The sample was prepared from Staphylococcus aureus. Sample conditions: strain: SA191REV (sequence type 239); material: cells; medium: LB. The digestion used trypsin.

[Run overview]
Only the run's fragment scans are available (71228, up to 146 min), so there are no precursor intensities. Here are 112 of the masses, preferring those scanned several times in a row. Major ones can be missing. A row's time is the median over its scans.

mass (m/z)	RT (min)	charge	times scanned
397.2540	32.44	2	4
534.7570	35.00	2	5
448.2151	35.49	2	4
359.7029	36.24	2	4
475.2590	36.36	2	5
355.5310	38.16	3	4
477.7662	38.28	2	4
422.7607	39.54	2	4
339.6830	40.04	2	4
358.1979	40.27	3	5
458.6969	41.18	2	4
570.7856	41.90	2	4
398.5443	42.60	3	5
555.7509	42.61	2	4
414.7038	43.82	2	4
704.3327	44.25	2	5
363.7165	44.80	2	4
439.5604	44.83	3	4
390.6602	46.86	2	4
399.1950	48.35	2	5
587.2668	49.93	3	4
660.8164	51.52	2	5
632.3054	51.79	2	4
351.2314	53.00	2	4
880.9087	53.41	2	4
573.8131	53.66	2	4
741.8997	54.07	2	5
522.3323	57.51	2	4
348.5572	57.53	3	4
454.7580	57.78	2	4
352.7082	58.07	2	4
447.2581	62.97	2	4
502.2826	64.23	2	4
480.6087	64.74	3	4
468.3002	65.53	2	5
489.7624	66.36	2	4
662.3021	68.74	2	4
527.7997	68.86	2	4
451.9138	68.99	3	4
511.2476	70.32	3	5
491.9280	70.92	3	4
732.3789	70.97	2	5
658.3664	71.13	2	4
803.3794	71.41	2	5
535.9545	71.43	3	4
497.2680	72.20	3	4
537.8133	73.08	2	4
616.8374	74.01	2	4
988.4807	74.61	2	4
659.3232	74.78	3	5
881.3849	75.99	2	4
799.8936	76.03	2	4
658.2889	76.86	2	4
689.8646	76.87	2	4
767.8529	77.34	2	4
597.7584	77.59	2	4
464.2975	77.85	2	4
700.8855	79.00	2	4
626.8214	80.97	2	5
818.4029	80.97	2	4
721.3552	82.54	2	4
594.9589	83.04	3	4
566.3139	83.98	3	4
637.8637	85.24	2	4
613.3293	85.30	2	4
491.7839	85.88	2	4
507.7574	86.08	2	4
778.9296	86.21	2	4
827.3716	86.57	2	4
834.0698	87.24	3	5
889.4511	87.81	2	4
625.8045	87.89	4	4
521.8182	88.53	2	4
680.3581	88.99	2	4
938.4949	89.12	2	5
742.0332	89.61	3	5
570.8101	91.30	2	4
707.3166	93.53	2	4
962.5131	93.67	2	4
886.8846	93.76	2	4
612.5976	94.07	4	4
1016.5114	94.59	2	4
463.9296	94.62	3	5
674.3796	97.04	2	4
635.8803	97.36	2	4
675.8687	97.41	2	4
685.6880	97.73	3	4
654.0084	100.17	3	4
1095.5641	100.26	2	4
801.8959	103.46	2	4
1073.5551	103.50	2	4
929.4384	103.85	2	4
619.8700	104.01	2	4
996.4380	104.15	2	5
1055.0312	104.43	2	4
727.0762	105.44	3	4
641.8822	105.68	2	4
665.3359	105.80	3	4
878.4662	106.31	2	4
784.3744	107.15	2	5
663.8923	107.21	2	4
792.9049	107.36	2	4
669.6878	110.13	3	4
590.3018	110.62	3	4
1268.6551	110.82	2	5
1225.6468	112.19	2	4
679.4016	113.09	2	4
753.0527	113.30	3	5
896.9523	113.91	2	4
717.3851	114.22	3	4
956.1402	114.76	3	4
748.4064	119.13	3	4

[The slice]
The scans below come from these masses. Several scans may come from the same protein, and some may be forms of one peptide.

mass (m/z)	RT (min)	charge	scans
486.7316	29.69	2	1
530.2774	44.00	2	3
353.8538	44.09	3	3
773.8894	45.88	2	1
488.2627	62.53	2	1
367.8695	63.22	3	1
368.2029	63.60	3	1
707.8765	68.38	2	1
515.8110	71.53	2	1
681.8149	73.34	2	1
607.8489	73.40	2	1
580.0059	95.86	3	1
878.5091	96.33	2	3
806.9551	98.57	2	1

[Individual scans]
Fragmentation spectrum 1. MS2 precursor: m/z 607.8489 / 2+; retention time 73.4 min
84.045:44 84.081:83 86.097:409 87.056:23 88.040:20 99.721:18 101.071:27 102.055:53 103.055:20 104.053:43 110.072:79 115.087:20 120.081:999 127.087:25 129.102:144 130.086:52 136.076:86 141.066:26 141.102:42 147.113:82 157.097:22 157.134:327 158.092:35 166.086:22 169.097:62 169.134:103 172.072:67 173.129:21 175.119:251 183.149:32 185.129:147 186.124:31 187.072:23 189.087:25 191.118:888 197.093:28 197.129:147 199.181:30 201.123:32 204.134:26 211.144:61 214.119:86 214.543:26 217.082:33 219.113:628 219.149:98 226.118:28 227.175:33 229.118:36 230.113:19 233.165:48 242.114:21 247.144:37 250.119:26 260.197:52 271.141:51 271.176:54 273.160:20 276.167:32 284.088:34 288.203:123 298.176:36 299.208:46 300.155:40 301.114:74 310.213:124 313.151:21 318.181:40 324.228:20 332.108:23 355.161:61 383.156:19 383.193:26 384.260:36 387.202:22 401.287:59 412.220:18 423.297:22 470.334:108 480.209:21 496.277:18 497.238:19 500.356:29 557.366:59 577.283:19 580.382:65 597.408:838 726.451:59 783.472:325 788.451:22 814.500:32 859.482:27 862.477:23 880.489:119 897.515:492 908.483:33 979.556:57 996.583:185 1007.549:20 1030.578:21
Fragment matches: [(147.113, "y1"), (260.197, "y2"), (470.334, "y4"), (557.366, "y5"), (814.500, "y8"), (1030.578, "y10"), (185.129, "b2"), (300.155, "b3"), (129.102, "y1-H2O"), (130.086, "y1-NH3"), (383.193, "b4-H2O"), (157.134, "a2"), (84.081, "imm K-NH3"), (86.097, "imm L/I"), (88.040, "imm D")]
Match: ALDTGTVSPLLK (prob. 65%)

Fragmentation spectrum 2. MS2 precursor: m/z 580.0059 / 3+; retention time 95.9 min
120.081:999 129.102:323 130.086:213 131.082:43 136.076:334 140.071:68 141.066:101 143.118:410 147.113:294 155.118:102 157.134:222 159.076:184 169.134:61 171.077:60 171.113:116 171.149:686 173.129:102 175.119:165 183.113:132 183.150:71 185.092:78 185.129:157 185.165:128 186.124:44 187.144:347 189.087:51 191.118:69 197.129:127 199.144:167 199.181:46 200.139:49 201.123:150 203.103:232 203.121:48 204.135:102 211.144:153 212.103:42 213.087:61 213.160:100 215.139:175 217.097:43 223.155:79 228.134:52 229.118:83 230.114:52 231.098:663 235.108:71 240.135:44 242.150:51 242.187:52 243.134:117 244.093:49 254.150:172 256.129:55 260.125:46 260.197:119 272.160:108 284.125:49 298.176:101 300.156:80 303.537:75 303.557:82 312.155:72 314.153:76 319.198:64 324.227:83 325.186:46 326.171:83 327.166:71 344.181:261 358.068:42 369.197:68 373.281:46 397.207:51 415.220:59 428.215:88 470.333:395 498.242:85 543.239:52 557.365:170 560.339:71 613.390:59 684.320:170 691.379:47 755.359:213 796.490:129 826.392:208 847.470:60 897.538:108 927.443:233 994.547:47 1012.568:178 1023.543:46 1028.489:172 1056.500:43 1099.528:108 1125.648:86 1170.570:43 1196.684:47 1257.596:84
Fragment matches: [(147.113, "y1"), (260.197, "y2"), (373.281, "y3"), (187.144, "y3^2"), (470.333, "y4"), (557.365, "y5"), (796.490, "y8"), (897.538, "y9"), (1012.568, "y10"), (1125.648, "y11"), (1196.684, "y12"), (199.144, "b2"), (129.102, "y1-H2O"), (130.086, "y1-NH3"), (242.187, "y2-H2O"), (994.547, "y10-H2O"), (171.149, "a2"), (240.135, "int(GT[-18.0106]V)"), (298.176, "int(SPL)"), (300.156, "int(ALD)"), (324.227, "int(PLL)"), (326.171, "int(TEL-H2O)"), (327.166, "int(GT[-18.0106]VS)"), (344.181, "int(TEL)"), (415.220, "int(TELA)")]
Match: VVTELALDTGT[-18.0106]VSPLLK (prob. 75%); else VVTELALDT[-18.0106]GTVSPLLK (prob. 10%)
The peaks do not settle the modification site.

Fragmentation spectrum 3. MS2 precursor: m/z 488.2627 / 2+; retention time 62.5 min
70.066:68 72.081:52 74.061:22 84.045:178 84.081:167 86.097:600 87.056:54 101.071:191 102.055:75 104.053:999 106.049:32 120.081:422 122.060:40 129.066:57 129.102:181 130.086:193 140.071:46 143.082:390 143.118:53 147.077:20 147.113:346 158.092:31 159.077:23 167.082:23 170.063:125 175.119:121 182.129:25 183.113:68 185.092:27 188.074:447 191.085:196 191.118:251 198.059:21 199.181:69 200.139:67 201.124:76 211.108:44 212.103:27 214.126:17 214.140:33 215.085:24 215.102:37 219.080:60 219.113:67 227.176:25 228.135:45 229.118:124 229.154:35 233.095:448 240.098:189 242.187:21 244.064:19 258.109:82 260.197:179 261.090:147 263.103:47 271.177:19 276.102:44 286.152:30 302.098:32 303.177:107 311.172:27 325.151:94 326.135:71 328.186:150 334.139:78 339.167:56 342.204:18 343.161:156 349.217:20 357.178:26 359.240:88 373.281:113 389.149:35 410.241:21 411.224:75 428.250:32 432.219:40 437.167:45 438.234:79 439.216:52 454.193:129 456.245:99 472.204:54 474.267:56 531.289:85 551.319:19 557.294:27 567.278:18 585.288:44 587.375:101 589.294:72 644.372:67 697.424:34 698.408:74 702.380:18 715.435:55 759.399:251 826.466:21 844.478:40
Fragment matches: [(147.113, "y1"), (260.197, "y2"), (373.281, "y3"), (587.375, "y5"), (715.435, "y6"), (844.478, "y7"), (261.090, "b2"), (389.149, "b3"), (129.102, "y1-H2O"), (130.086, "y1-NH3"), (242.187, "y2-H2O"), (697.424, "y6-H2O"), (698.408, "y6-NH3"), (349.217, "y6-H2O^2"), (826.466, "y7-H2O"), (233.095, "a2"), (328.186, "int(VDL)"), (339.167, "int(EQV-H2O)"), (342.204, "int(DLI)"), (343.161, "int(QVD)"), (357.178, "int(EQV)"), (456.245, "int(QVDL)"), (472.204, "int(EQVD)"), (72.081, "imm V"), (84.045, "imm E-H2O"), (84.081, "imm K-NH3"), (86.097, "imm L/I"), (101.071, "imm Q"), (102.055, "imm E"), (104.053, "imm M")]
Match: MEQVDLIK (prob. 99%)
Looks chimeric with: SMGIDDALR, 2+, precursor 489.24. Ions: y1 175.119, b2 219.080, b3 276.102, y3 359.240, y4 474.267, y5 589.294, y6 702.380, y7 759.399

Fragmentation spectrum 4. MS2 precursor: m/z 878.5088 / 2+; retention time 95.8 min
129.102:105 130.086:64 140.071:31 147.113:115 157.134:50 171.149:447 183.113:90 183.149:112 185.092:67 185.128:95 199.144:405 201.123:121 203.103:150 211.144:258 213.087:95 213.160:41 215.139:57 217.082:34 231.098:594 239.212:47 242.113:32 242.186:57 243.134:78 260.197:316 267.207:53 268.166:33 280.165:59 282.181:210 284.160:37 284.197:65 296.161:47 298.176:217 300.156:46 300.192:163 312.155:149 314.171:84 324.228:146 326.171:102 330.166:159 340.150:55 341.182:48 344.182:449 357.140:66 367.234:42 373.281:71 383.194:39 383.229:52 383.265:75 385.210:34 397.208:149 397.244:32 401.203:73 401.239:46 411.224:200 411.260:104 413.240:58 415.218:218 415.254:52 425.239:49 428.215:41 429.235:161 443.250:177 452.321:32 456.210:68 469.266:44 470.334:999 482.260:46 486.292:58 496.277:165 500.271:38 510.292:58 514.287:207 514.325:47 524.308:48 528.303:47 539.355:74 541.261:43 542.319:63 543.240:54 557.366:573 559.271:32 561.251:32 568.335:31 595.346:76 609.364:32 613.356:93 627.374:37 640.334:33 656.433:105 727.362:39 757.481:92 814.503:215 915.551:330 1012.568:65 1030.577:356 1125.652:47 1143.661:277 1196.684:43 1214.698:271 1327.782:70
Fragment matches: [(147.113, "y1"), (260.197, "y2"), (373.281, "y3"), (470.334, "y4"), (557.366, "y5"), (656.433, "y6"), (757.481, "y7"), (814.503, "y8"), (915.551, "y9"), (1030.577, "y10"), (1143.661, "y11"), (1214.698, "y12"), (1327.782, "y13"), (199.144, "b2"), (300.192, "b3"), (429.235, "b4"), (542.319, "b5"), (613.356, "b6"), (129.102, "y1-H2O"), (130.086, "y1-NH3"), (242.186, "y2-H2O"), (452.321, "y4-H2O"), (539.355, "y5-H2O"), (1012.568, "y10-H2O"), (1125.652, "y11-H2O"), (1196.684, "y12-H2O"), (282.181, "b3-H2O"), (411.224, "b4-H2O"), (524.308, "b5-H2O"), (595.346, "b6-H2O"), (171.149, "a2"), (401.239, "a4"), (514.325, "a5"), (157.134, "int(LA-CO)"), (183.113, "int(VT-H2O)"), (183.149, "int(PL-CO)"), (185.092, "int(SP)"), (185.128, "int(LA)"), (201.123, "int(VT)"), (203.103, "int(TE-CO)"), (211.144, "int(PL)"), (213.087, "int(TE-H2O)"), (215.139, "int(EL-CO)"), (217.082, "int(DT)"), (231.098, "int(TE)"), (243.134, "int(EL)"), (280.165, "int(SPL-H2O)"), (284.160, "int(VSP)"), (296.161, "int(ELA-H2O)"), (298.176, "int(SPL)"), (300.156, "int(ALD)"), (312.155, "int(VTE-H2O)"), (314.171, "int(ELA)"), (324.228, "int(PLL)"), (326.171, "int(TEL-H2O)"), (330.166, "int(VTE)"), (344.182, "int(TEL)"), (385.210, "int(TVSP)"), (397.244, "int(VSPL)"), (401.203, "int(ALDT)"), (411.260, "int(SPLL)"), (413.240, "int(LALD)"), (415.218, "int(TELA)"), (443.250, "int(VTEL)")]
Match: VVTELALDTGTVSPLLK (prob. 99%)

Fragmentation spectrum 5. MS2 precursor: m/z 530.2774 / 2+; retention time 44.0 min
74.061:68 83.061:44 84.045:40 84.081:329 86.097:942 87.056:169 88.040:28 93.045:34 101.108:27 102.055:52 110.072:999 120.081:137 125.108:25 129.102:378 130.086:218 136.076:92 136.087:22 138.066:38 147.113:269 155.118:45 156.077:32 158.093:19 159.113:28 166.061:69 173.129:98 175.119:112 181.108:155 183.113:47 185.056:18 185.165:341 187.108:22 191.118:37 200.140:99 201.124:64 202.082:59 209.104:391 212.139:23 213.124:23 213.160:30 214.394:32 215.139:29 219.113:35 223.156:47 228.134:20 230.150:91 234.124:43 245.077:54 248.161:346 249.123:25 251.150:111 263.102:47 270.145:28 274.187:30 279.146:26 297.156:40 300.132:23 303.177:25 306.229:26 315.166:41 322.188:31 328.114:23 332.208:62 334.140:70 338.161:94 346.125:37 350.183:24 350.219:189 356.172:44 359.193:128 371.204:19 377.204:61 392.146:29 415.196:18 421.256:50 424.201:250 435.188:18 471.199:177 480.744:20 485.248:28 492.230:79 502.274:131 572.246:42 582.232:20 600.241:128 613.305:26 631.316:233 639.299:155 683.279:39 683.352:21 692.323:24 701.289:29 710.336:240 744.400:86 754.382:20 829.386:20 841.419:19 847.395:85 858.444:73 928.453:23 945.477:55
Fragment matches: [(147.113, "y1"), (248.161, "y2"), (377.204, "y3"), (492.230, "y4"), (639.299, "y5"), (710.336, "y6"), (847.395, "y7"), (424.201, "y7^2"), (480.744, "y8^2"), (213.160, "b2"), (350.219, "b3"), (421.256, "b4"), (683.352, "b6"), (129.102, "y1-H2O"), (130.086, "y1-NH3"), (230.150, "y2-H2O"), (359.193, "y3-H2O"), (692.323, "y6-H2O"), (829.386, "y7-H2O"), (415.196, "y7-H2O^2"), (332.208, "b3-H2O"), (185.165, "a2"), (181.108, "int(HA-CO)"), (191.118, "int(AF-CO)"), (209.104, "int(HA)"), (219.113, "int(AF)"), (223.156, "int(IH-CO)"), (245.077, "int(DE)"), (251.150, "int(IH)"), (263.102, "int(FD)"), (322.188, "int(IHA)"), (328.114, "int(DET-H2O)"), (334.140, "int(AFD)"), (346.125, "int(DET)"), (356.172, "int(HAF)"), (392.146, "int(FDE)"), (471.199, "int(HAFD)"), (74.061, "imm T"), (84.045, "imm E-H2O"), (84.081, "imm K-NH3"), (86.097, "imm L/I"), (88.040, "imm D"), (101.108, "imm K"), (102.055, "imm E"), (110.072, "imm H"), (120.081, "imm F")]
Match: VIHAFDETK (prob. 99%)

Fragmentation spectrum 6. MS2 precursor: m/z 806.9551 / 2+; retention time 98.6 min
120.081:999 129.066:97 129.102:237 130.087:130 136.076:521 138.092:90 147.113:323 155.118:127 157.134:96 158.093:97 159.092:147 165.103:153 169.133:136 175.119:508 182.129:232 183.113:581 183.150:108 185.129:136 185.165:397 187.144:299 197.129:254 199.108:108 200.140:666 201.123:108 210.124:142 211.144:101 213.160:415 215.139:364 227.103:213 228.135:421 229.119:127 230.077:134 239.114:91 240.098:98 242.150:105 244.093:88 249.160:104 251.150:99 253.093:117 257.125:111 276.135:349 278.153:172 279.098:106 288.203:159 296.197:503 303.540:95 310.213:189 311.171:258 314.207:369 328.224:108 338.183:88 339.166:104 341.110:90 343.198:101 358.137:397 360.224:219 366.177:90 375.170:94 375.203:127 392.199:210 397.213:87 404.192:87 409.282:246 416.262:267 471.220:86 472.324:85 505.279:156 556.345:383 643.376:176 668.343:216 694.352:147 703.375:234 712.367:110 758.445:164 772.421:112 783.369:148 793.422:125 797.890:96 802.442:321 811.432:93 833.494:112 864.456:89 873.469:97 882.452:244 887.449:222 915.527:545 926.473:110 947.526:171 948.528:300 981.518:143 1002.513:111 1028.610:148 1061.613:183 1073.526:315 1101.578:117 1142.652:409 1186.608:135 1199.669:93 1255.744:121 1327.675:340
Fragment matches: [(147.113, "y1"), (360.224, "y3"), (556.345, "y5"), (643.376, "y6"), (772.421, "y7"), (887.449, "y8"), (1073.526, "y9"), (1186.608, "y10"), (213.160, "b2"), (314.207, "b3"), (129.102, "y1-H2O"), (130.087, "y1-NH3"), (343.198, "y3-NH3"), (296.197, "b3-H2O"), (409.282, "b4-H2O"), (185.165, "a2"), (310.213, "int(LTI-H2O)"), (311.171, "int(PVN)"), (328.224, "int(LTI)"), (159.092, "imm W")]
Match: VLTILWDESPVNVK (prob. 99%)

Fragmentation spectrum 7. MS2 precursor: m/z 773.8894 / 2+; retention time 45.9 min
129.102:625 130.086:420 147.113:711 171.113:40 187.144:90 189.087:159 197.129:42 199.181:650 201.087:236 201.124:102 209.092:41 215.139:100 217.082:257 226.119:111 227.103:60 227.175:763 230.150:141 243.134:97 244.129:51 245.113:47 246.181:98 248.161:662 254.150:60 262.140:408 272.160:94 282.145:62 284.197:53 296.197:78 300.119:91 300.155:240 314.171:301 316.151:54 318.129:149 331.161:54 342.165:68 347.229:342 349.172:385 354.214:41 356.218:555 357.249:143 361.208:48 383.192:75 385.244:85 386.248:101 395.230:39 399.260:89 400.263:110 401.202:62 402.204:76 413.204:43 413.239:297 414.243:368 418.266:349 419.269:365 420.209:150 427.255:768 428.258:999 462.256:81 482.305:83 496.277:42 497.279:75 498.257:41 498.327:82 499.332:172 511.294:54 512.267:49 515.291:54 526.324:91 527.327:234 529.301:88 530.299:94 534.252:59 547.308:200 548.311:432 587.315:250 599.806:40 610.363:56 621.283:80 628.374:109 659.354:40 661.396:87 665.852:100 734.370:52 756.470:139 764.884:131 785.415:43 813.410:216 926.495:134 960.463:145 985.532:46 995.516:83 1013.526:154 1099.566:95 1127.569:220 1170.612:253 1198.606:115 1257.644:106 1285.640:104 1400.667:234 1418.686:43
Fragment matches: [(147.113, "y1"), (262.140, "y2"), (349.172, "y3"), (420.209, "y4"), (534.252, "y5"), (621.283, "y6"), (734.370, "y7"), (960.463, "y9"), (665.852, "y12^2"), (217.082, "b2"), (318.129, "b3"), (587.315, "b5"), (813.410, "b7"), (926.495, "b8"), (1013.526, "b9"), (1127.569, "b10"), (1198.606, "b11"), (599.806, "b11^2"), (1285.640, "b12"), (1400.667, "b13"), (129.102, "y1-H2O"), (130.086, "y1-NH3"), (244.129, "y2-H2O"), (245.113, "y2-NH3"), (331.161, "y3-H2O"), (300.119, "b3-H2O"), (413.204, "b4-H2O"), (995.516, "b9-H2O"), (498.257, "b9-H2O^2"), (189.087, "a2"), (785.415, "a7"), (985.532, "a9"), (1170.612, "a11"), (1257.644, "a12"), (764.884, "parent-H2O^2")]
Match: SETIRPELSNASDK (prob. 99%)

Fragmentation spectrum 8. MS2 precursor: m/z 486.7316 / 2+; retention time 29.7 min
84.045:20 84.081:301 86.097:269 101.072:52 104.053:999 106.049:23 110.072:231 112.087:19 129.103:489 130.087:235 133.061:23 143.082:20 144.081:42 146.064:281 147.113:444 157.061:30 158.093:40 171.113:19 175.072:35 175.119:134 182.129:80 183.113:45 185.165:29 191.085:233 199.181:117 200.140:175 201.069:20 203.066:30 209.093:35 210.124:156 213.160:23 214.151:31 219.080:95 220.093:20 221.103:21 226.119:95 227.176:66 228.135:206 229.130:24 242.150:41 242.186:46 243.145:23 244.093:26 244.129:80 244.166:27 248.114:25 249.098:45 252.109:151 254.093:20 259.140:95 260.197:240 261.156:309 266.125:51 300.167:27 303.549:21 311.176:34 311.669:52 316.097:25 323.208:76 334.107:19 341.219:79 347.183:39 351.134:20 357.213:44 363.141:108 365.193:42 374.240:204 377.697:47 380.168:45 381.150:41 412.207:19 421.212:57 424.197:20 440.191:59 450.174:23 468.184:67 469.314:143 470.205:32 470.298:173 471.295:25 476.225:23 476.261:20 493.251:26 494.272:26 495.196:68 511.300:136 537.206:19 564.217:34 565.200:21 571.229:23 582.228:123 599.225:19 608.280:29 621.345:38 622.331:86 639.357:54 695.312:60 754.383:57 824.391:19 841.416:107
Fragment matches: [(147.113, "y1"), (260.197, "y2"), (374.240, "y3"), (511.300, "y4"), (639.357, "y5"), (754.383, "y6"), (377.697, "y6^2"), (841.416, "y7"), (421.212, "y7^2"), (219.080, "b2"), (334.107, "b3"), (599.225, "b5"), (129.103, "y1-H2O"), (130.087, "y1-NH3"), (242.186, "y2-H2O"), (357.213, "y3-NH3"), (494.272, "y4-NH3"), (622.331, "y5-NH3"), (311.669, "y5-NH3^2"), (824.391, "y7-NH3"), (412.207, "y7-H2O^2"), (201.069, "b2-H2O"), (316.097, "b3-H2O"), (191.085, "a2"), (571.229, "a5"), (175.072, "int(SD-CO)"), (200.140, "int(NL-CO)"), (203.066, "int(SD)"), (228.135, "int(NL)"), (244.093, "int(DQ)"), (252.109, "int(HN)"), (266.125, "int(QH)"), (365.193, "int(HNL)"), (380.168, "int(QHN)"), (381.150, "int(DQH)"), (468.184, "int(SDQH)"), (493.251, "int(QHNL)"), (495.196, "int(DQHN)"), (84.045, "imm Q-NH3"), (84.081, "imm K-NH3"), (86.097, "imm L/I"), (101.072, "imm Q"), (104.053, "imm M"), (110.072, "imm H")]
Match: MSDQHNLK (prob. 99%)

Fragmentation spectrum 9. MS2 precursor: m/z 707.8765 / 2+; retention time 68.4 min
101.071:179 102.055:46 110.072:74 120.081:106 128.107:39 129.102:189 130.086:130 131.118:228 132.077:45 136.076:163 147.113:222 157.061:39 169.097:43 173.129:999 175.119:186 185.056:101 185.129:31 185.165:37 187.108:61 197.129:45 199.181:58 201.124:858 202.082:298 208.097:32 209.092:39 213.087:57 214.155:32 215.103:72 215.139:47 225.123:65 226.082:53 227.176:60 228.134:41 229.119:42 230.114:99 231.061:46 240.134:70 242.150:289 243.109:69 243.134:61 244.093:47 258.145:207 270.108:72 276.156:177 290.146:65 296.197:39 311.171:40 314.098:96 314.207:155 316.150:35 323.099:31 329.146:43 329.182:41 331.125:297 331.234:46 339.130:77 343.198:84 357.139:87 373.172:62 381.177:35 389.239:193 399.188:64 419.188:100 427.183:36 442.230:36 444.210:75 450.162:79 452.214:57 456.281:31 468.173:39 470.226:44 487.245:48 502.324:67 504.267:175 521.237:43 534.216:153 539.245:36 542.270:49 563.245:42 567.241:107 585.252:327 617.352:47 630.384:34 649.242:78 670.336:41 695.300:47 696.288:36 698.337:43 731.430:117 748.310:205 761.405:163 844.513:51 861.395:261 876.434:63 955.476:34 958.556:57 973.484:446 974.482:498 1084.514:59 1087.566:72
Fragment matches: [(147.113, "y1"), (276.156, "y2"), (389.239, "y3"), (502.324, "y4"), (630.384, "y5"), (731.430, "y6"), (844.513, "y7"), (958.556, "y8"), (215.103, "b2"), (329.146, "b3"), (129.102, "y1-H2O"), (130.086, "y1-NH3"), (258.145, "y2-H2O"), (187.108, "a2"), (101.071, "imm Q"), (102.055, "imm E")]
Match: VDNQNLTQIIEK (prob. 90%)

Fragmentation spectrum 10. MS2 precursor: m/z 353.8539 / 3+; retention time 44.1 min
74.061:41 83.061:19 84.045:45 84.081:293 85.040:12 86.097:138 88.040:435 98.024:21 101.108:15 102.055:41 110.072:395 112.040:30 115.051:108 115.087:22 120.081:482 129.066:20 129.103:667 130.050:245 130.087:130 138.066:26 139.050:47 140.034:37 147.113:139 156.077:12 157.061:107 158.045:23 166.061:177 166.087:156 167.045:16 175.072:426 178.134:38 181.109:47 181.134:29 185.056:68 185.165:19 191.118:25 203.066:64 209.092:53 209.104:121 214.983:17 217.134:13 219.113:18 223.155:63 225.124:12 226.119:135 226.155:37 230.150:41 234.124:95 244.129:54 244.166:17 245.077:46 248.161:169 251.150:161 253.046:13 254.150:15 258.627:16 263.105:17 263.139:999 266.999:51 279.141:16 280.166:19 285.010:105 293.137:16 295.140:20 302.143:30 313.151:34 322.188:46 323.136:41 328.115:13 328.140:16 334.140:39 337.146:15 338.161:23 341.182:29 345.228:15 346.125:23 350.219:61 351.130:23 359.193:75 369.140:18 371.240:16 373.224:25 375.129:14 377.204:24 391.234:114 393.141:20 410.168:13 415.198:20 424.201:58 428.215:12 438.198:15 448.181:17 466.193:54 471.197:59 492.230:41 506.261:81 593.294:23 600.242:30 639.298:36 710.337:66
Same neutral mass as scan 5, at another charge and at about the same time. Recurring here: that scan's b3, y1, y2, y3, y4, y5, y6 and y7^2.
Fragment matches: [(147.113, "y1"), (74.061, "y1^2"), (248.161, "y2"), (377.204, "y3"), (492.230, "y4"), (639.298, "y5"), (710.337, "y6"), (424.201, "y7^2"), (350.219, "b3"), (129.103, "y1-H2O"), (130.087, "y1-NH3"), (230.150, "y2-H2O"), (359.193, "y3-H2O"), (415.198, "y7-H2O^2"), (185.165, "a2"), (322.188, "int(IHA)"), (328.115, "int(DET-H2O)"), (334.140, "int(AFD)"), (346.125, "int(DET)"), (471.197, "int(HAFD)"), (84.045, "imm E-H2O"), (84.081, "imm K-NH3"), (86.097, "imm L/I"), (88.040, "imm D"), (101.108, "imm K"), (102.055, "imm E"), (110.072, "imm H"), (120.081, "imm F")]
Match: VIHAFDETK (prob. 99%)

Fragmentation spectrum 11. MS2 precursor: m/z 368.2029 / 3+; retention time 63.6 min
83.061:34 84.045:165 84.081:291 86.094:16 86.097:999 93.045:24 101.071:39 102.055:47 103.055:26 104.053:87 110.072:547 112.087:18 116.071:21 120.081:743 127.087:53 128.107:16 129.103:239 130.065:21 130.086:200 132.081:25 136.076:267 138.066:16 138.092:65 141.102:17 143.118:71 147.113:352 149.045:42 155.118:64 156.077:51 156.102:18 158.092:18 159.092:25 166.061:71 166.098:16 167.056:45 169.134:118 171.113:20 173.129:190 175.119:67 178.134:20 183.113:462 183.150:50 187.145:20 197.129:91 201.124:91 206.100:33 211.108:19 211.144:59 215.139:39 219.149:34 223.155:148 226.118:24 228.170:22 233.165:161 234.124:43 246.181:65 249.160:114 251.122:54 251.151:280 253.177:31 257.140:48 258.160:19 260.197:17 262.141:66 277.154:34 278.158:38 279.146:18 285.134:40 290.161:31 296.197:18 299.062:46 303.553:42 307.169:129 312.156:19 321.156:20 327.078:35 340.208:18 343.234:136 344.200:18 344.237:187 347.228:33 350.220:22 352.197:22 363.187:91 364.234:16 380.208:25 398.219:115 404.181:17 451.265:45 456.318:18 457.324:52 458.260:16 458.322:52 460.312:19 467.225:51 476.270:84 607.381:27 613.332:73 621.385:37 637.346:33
Fragment matches: [(147.113, "y1"), (262.141, "y2"), (363.187, "y3"), (476.270, "y4"), (613.332, "y5"), (307.169, "y5^2"), (129.103, "y1-H2O"), (130.086, "y1-NH3"), (458.260, "y4-H2O"), (211.108, "b2-H2O"), (102.055, "a1"), (201.124, "a2"), (352.197, "int(HLT)"), (364.234, "int(IHL)"), (398.219, "int(FIH)"), (467.225, "int(HLTD)"), (84.045, "imm E-H2O"), (84.081, "imm K-NH3"), (86.097, "imm L/I"), (110.072, "imm H"), (120.081, "imm F")]
Match: EVFIHLTDK selected as M+1 (prob. 75%)

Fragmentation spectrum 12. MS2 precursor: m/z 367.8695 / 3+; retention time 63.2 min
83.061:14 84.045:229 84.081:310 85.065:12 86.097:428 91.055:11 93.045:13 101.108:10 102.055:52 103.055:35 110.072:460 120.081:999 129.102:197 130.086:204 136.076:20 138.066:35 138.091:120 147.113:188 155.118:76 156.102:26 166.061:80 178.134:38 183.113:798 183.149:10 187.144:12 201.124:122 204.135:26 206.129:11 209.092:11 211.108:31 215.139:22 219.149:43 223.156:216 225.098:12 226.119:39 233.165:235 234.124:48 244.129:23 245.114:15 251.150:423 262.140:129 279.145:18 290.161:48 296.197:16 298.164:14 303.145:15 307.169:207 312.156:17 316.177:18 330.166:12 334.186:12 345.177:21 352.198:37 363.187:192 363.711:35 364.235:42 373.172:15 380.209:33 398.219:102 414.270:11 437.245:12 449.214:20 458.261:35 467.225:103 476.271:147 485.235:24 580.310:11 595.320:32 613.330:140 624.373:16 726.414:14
Fragment matches: [(147.113, "y1"), (262.140, "y2"), (363.187, "y3"), (476.271, "y4"), (613.330, "y5"), (307.169, "y5^2"), (726.414, "y6"), (363.711, "y6^2"), (437.245, "y7^2"), (129.102, "y1-H2O"), (130.086, "y1-NH3"), (244.129, "y2-H2O"), (245.114, "y2-NH3"), (345.177, "y3-H2O"), (458.261, "y4-H2O"), (595.320, "y5-H2O"), (298.164, "y5-H2O^2"), (211.108, "b2-H2O"), (102.055, "a1"), (201.124, "a2"), (187.144, "int(LT-CO)"), (215.139, "int(LT)"), (223.156, "int(IH-CO)"), (251.150, "int(IH)"), (312.156, "int(LTD-H2O)"), (330.166, "int(LTD)"), (334.186, "int(HLT-H2O)"), (352.198, "int(HLT)"), (364.235, "int(IHL)"), (398.219, "int(FIH)"), (467.225, "int(HLTD)"), (84.045, "imm E-H2O"), (84.081, "imm K-NH3"), (86.097, "imm L/I"), (101.108, "imm K"), (110.072, "imm H"), (120.081, "imm F")]
Match: EVFIHLTDK (prob. 99%)

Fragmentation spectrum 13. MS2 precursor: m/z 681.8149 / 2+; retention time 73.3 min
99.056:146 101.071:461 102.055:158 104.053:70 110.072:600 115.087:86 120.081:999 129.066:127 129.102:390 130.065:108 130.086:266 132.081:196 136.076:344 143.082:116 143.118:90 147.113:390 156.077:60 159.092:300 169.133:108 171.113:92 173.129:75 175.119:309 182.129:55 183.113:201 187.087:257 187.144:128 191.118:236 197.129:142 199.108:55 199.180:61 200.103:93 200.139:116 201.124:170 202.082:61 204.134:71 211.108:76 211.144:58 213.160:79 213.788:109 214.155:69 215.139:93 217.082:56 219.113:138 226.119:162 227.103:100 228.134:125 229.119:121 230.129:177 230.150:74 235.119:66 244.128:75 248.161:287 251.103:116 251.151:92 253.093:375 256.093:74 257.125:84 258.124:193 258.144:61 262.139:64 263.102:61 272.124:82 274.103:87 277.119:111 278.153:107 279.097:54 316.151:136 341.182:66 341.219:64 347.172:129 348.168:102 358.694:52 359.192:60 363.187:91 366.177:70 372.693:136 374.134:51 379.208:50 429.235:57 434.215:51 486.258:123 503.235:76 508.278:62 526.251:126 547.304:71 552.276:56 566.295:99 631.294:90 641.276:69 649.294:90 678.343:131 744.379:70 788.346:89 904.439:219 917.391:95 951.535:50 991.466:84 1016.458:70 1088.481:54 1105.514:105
Fragment matches: [(175.119, "y1"), (434.215, "y3"), (547.304, "y4"), (678.343, "y5"), (904.439, "y7"), (991.466, "y8"), (1105.514, "y9"), (258.124, "b2"), (1088.481, "y9-NH3"), (230.129, "a2"), (101.071, "imm Q"), (102.055, "imm E"), (104.053, "imm M"), (159.092, "imm W")]
Match: AWNSPEMIMQR (prob. 90%)

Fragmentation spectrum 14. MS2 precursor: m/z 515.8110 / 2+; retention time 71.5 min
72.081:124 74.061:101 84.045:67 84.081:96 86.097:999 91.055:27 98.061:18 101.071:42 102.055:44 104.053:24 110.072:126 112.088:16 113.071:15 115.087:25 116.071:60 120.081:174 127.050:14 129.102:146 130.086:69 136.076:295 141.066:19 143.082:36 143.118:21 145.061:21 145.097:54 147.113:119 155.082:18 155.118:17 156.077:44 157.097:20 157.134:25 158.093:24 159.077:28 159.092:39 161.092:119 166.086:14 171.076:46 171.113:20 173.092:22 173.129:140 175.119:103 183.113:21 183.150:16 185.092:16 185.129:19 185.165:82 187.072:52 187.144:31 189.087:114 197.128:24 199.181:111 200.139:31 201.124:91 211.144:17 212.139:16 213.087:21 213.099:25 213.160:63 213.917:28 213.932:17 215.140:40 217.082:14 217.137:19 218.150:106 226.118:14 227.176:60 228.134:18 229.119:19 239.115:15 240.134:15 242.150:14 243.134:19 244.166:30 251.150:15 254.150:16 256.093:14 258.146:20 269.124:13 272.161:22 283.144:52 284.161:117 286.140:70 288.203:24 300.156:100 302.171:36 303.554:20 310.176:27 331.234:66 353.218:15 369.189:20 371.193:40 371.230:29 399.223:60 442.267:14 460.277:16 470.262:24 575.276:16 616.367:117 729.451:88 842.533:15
Fragment matches: [(147.113, "y1"), (218.150, "y2"), (331.234, "y3"), (460.277, "y4"), (616.367, "y6"), (729.451, "y7"), (842.533, "y8"), (189.087, "b2"), (302.171, "b3"), (129.102, "y1-H2O"), (130.086, "y1-NH3"), (200.139, "y2-H2O"), (201.124, "y2-NH3"), (442.267, "y4-H2O"), (171.076, "b2-H2O"), (284.161, "b3-H2O"), (74.061, "a1"), (161.092, "a2"), (157.097, "int(VG)"), (157.134, "int(LA-CO)"), (159.077, "int(GE-CO)"), (185.129, "int(LA)"), (185.165, "int(LV-CO)"), (187.072, "int(GE)"), (199.181, "int(IL-CO)"), (213.160, "int(LV)"), (215.140, "int(EL-CO)"), (227.176, "int(IL)"), (243.134, "int(EL)"), (286.140, "int(VGE)"), (300.156, "int(GEL)"), (371.193, "int(GELA)"), (399.223, "int(LVGE)"), (72.081, "imm V"), (84.045, "imm E-H2O"), (84.081, "imm K-NH3"), (86.097, "imm L/I"), (102.055, "imm E")]
Match: TSILVGELAK (prob. 99%)

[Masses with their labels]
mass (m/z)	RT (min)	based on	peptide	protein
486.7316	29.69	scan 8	MSDQHNLK	mgrA
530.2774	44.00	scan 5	VIHAFDETK	mgrA
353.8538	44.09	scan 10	VIHAFDETK	mgrA
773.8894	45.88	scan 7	SETIRPELSNASDK	mgrA
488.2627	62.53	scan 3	MEQVDLIK	mgrA
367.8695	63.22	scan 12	EVFIHLTDK	mgrA
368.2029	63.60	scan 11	EVFIHLTDK selected as M+1 (uncertain)	mgrA, if the peptide is right
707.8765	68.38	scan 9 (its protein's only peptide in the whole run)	VDNQNLTQIIEK	mobB (rests on one peptide)
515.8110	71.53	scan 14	TSILVGELAK	Uncharacterized protein (A0A0C6ELE4)
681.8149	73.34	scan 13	AWNSPEMIMQR	Uncharacterized protein (A0A0C6ELE4)
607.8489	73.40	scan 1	ALDTGTVSPLLK (uncertain)	mgrA, if the peptide is right
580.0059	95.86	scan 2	VVTELALDTGT[-18.0106]VSPLLK (site uncertain)	mgrA
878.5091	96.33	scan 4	VVTELALDTGTVSPLLK	mgrA
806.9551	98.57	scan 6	VLTILWDESPVNVK	mgrA

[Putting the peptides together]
- Scans 2, 3, 4, 5, 6, 7, 8, 10 and 12: 7 peptides of HTH-type transcriptional regulator MgrA (mgrA, P0C1S0). These scans cover residues 1-8, 43-56, 58-74, 76-83, 93-115 and 137-145 of its 147 residues. Scans 1 and 11 may belong here too.
- Scans 13 and 14: 2 peptides of Uncharacterized protein (A0A0C6ELE4). These scans cover residues 112-122 and 156-165 of its 251 residues.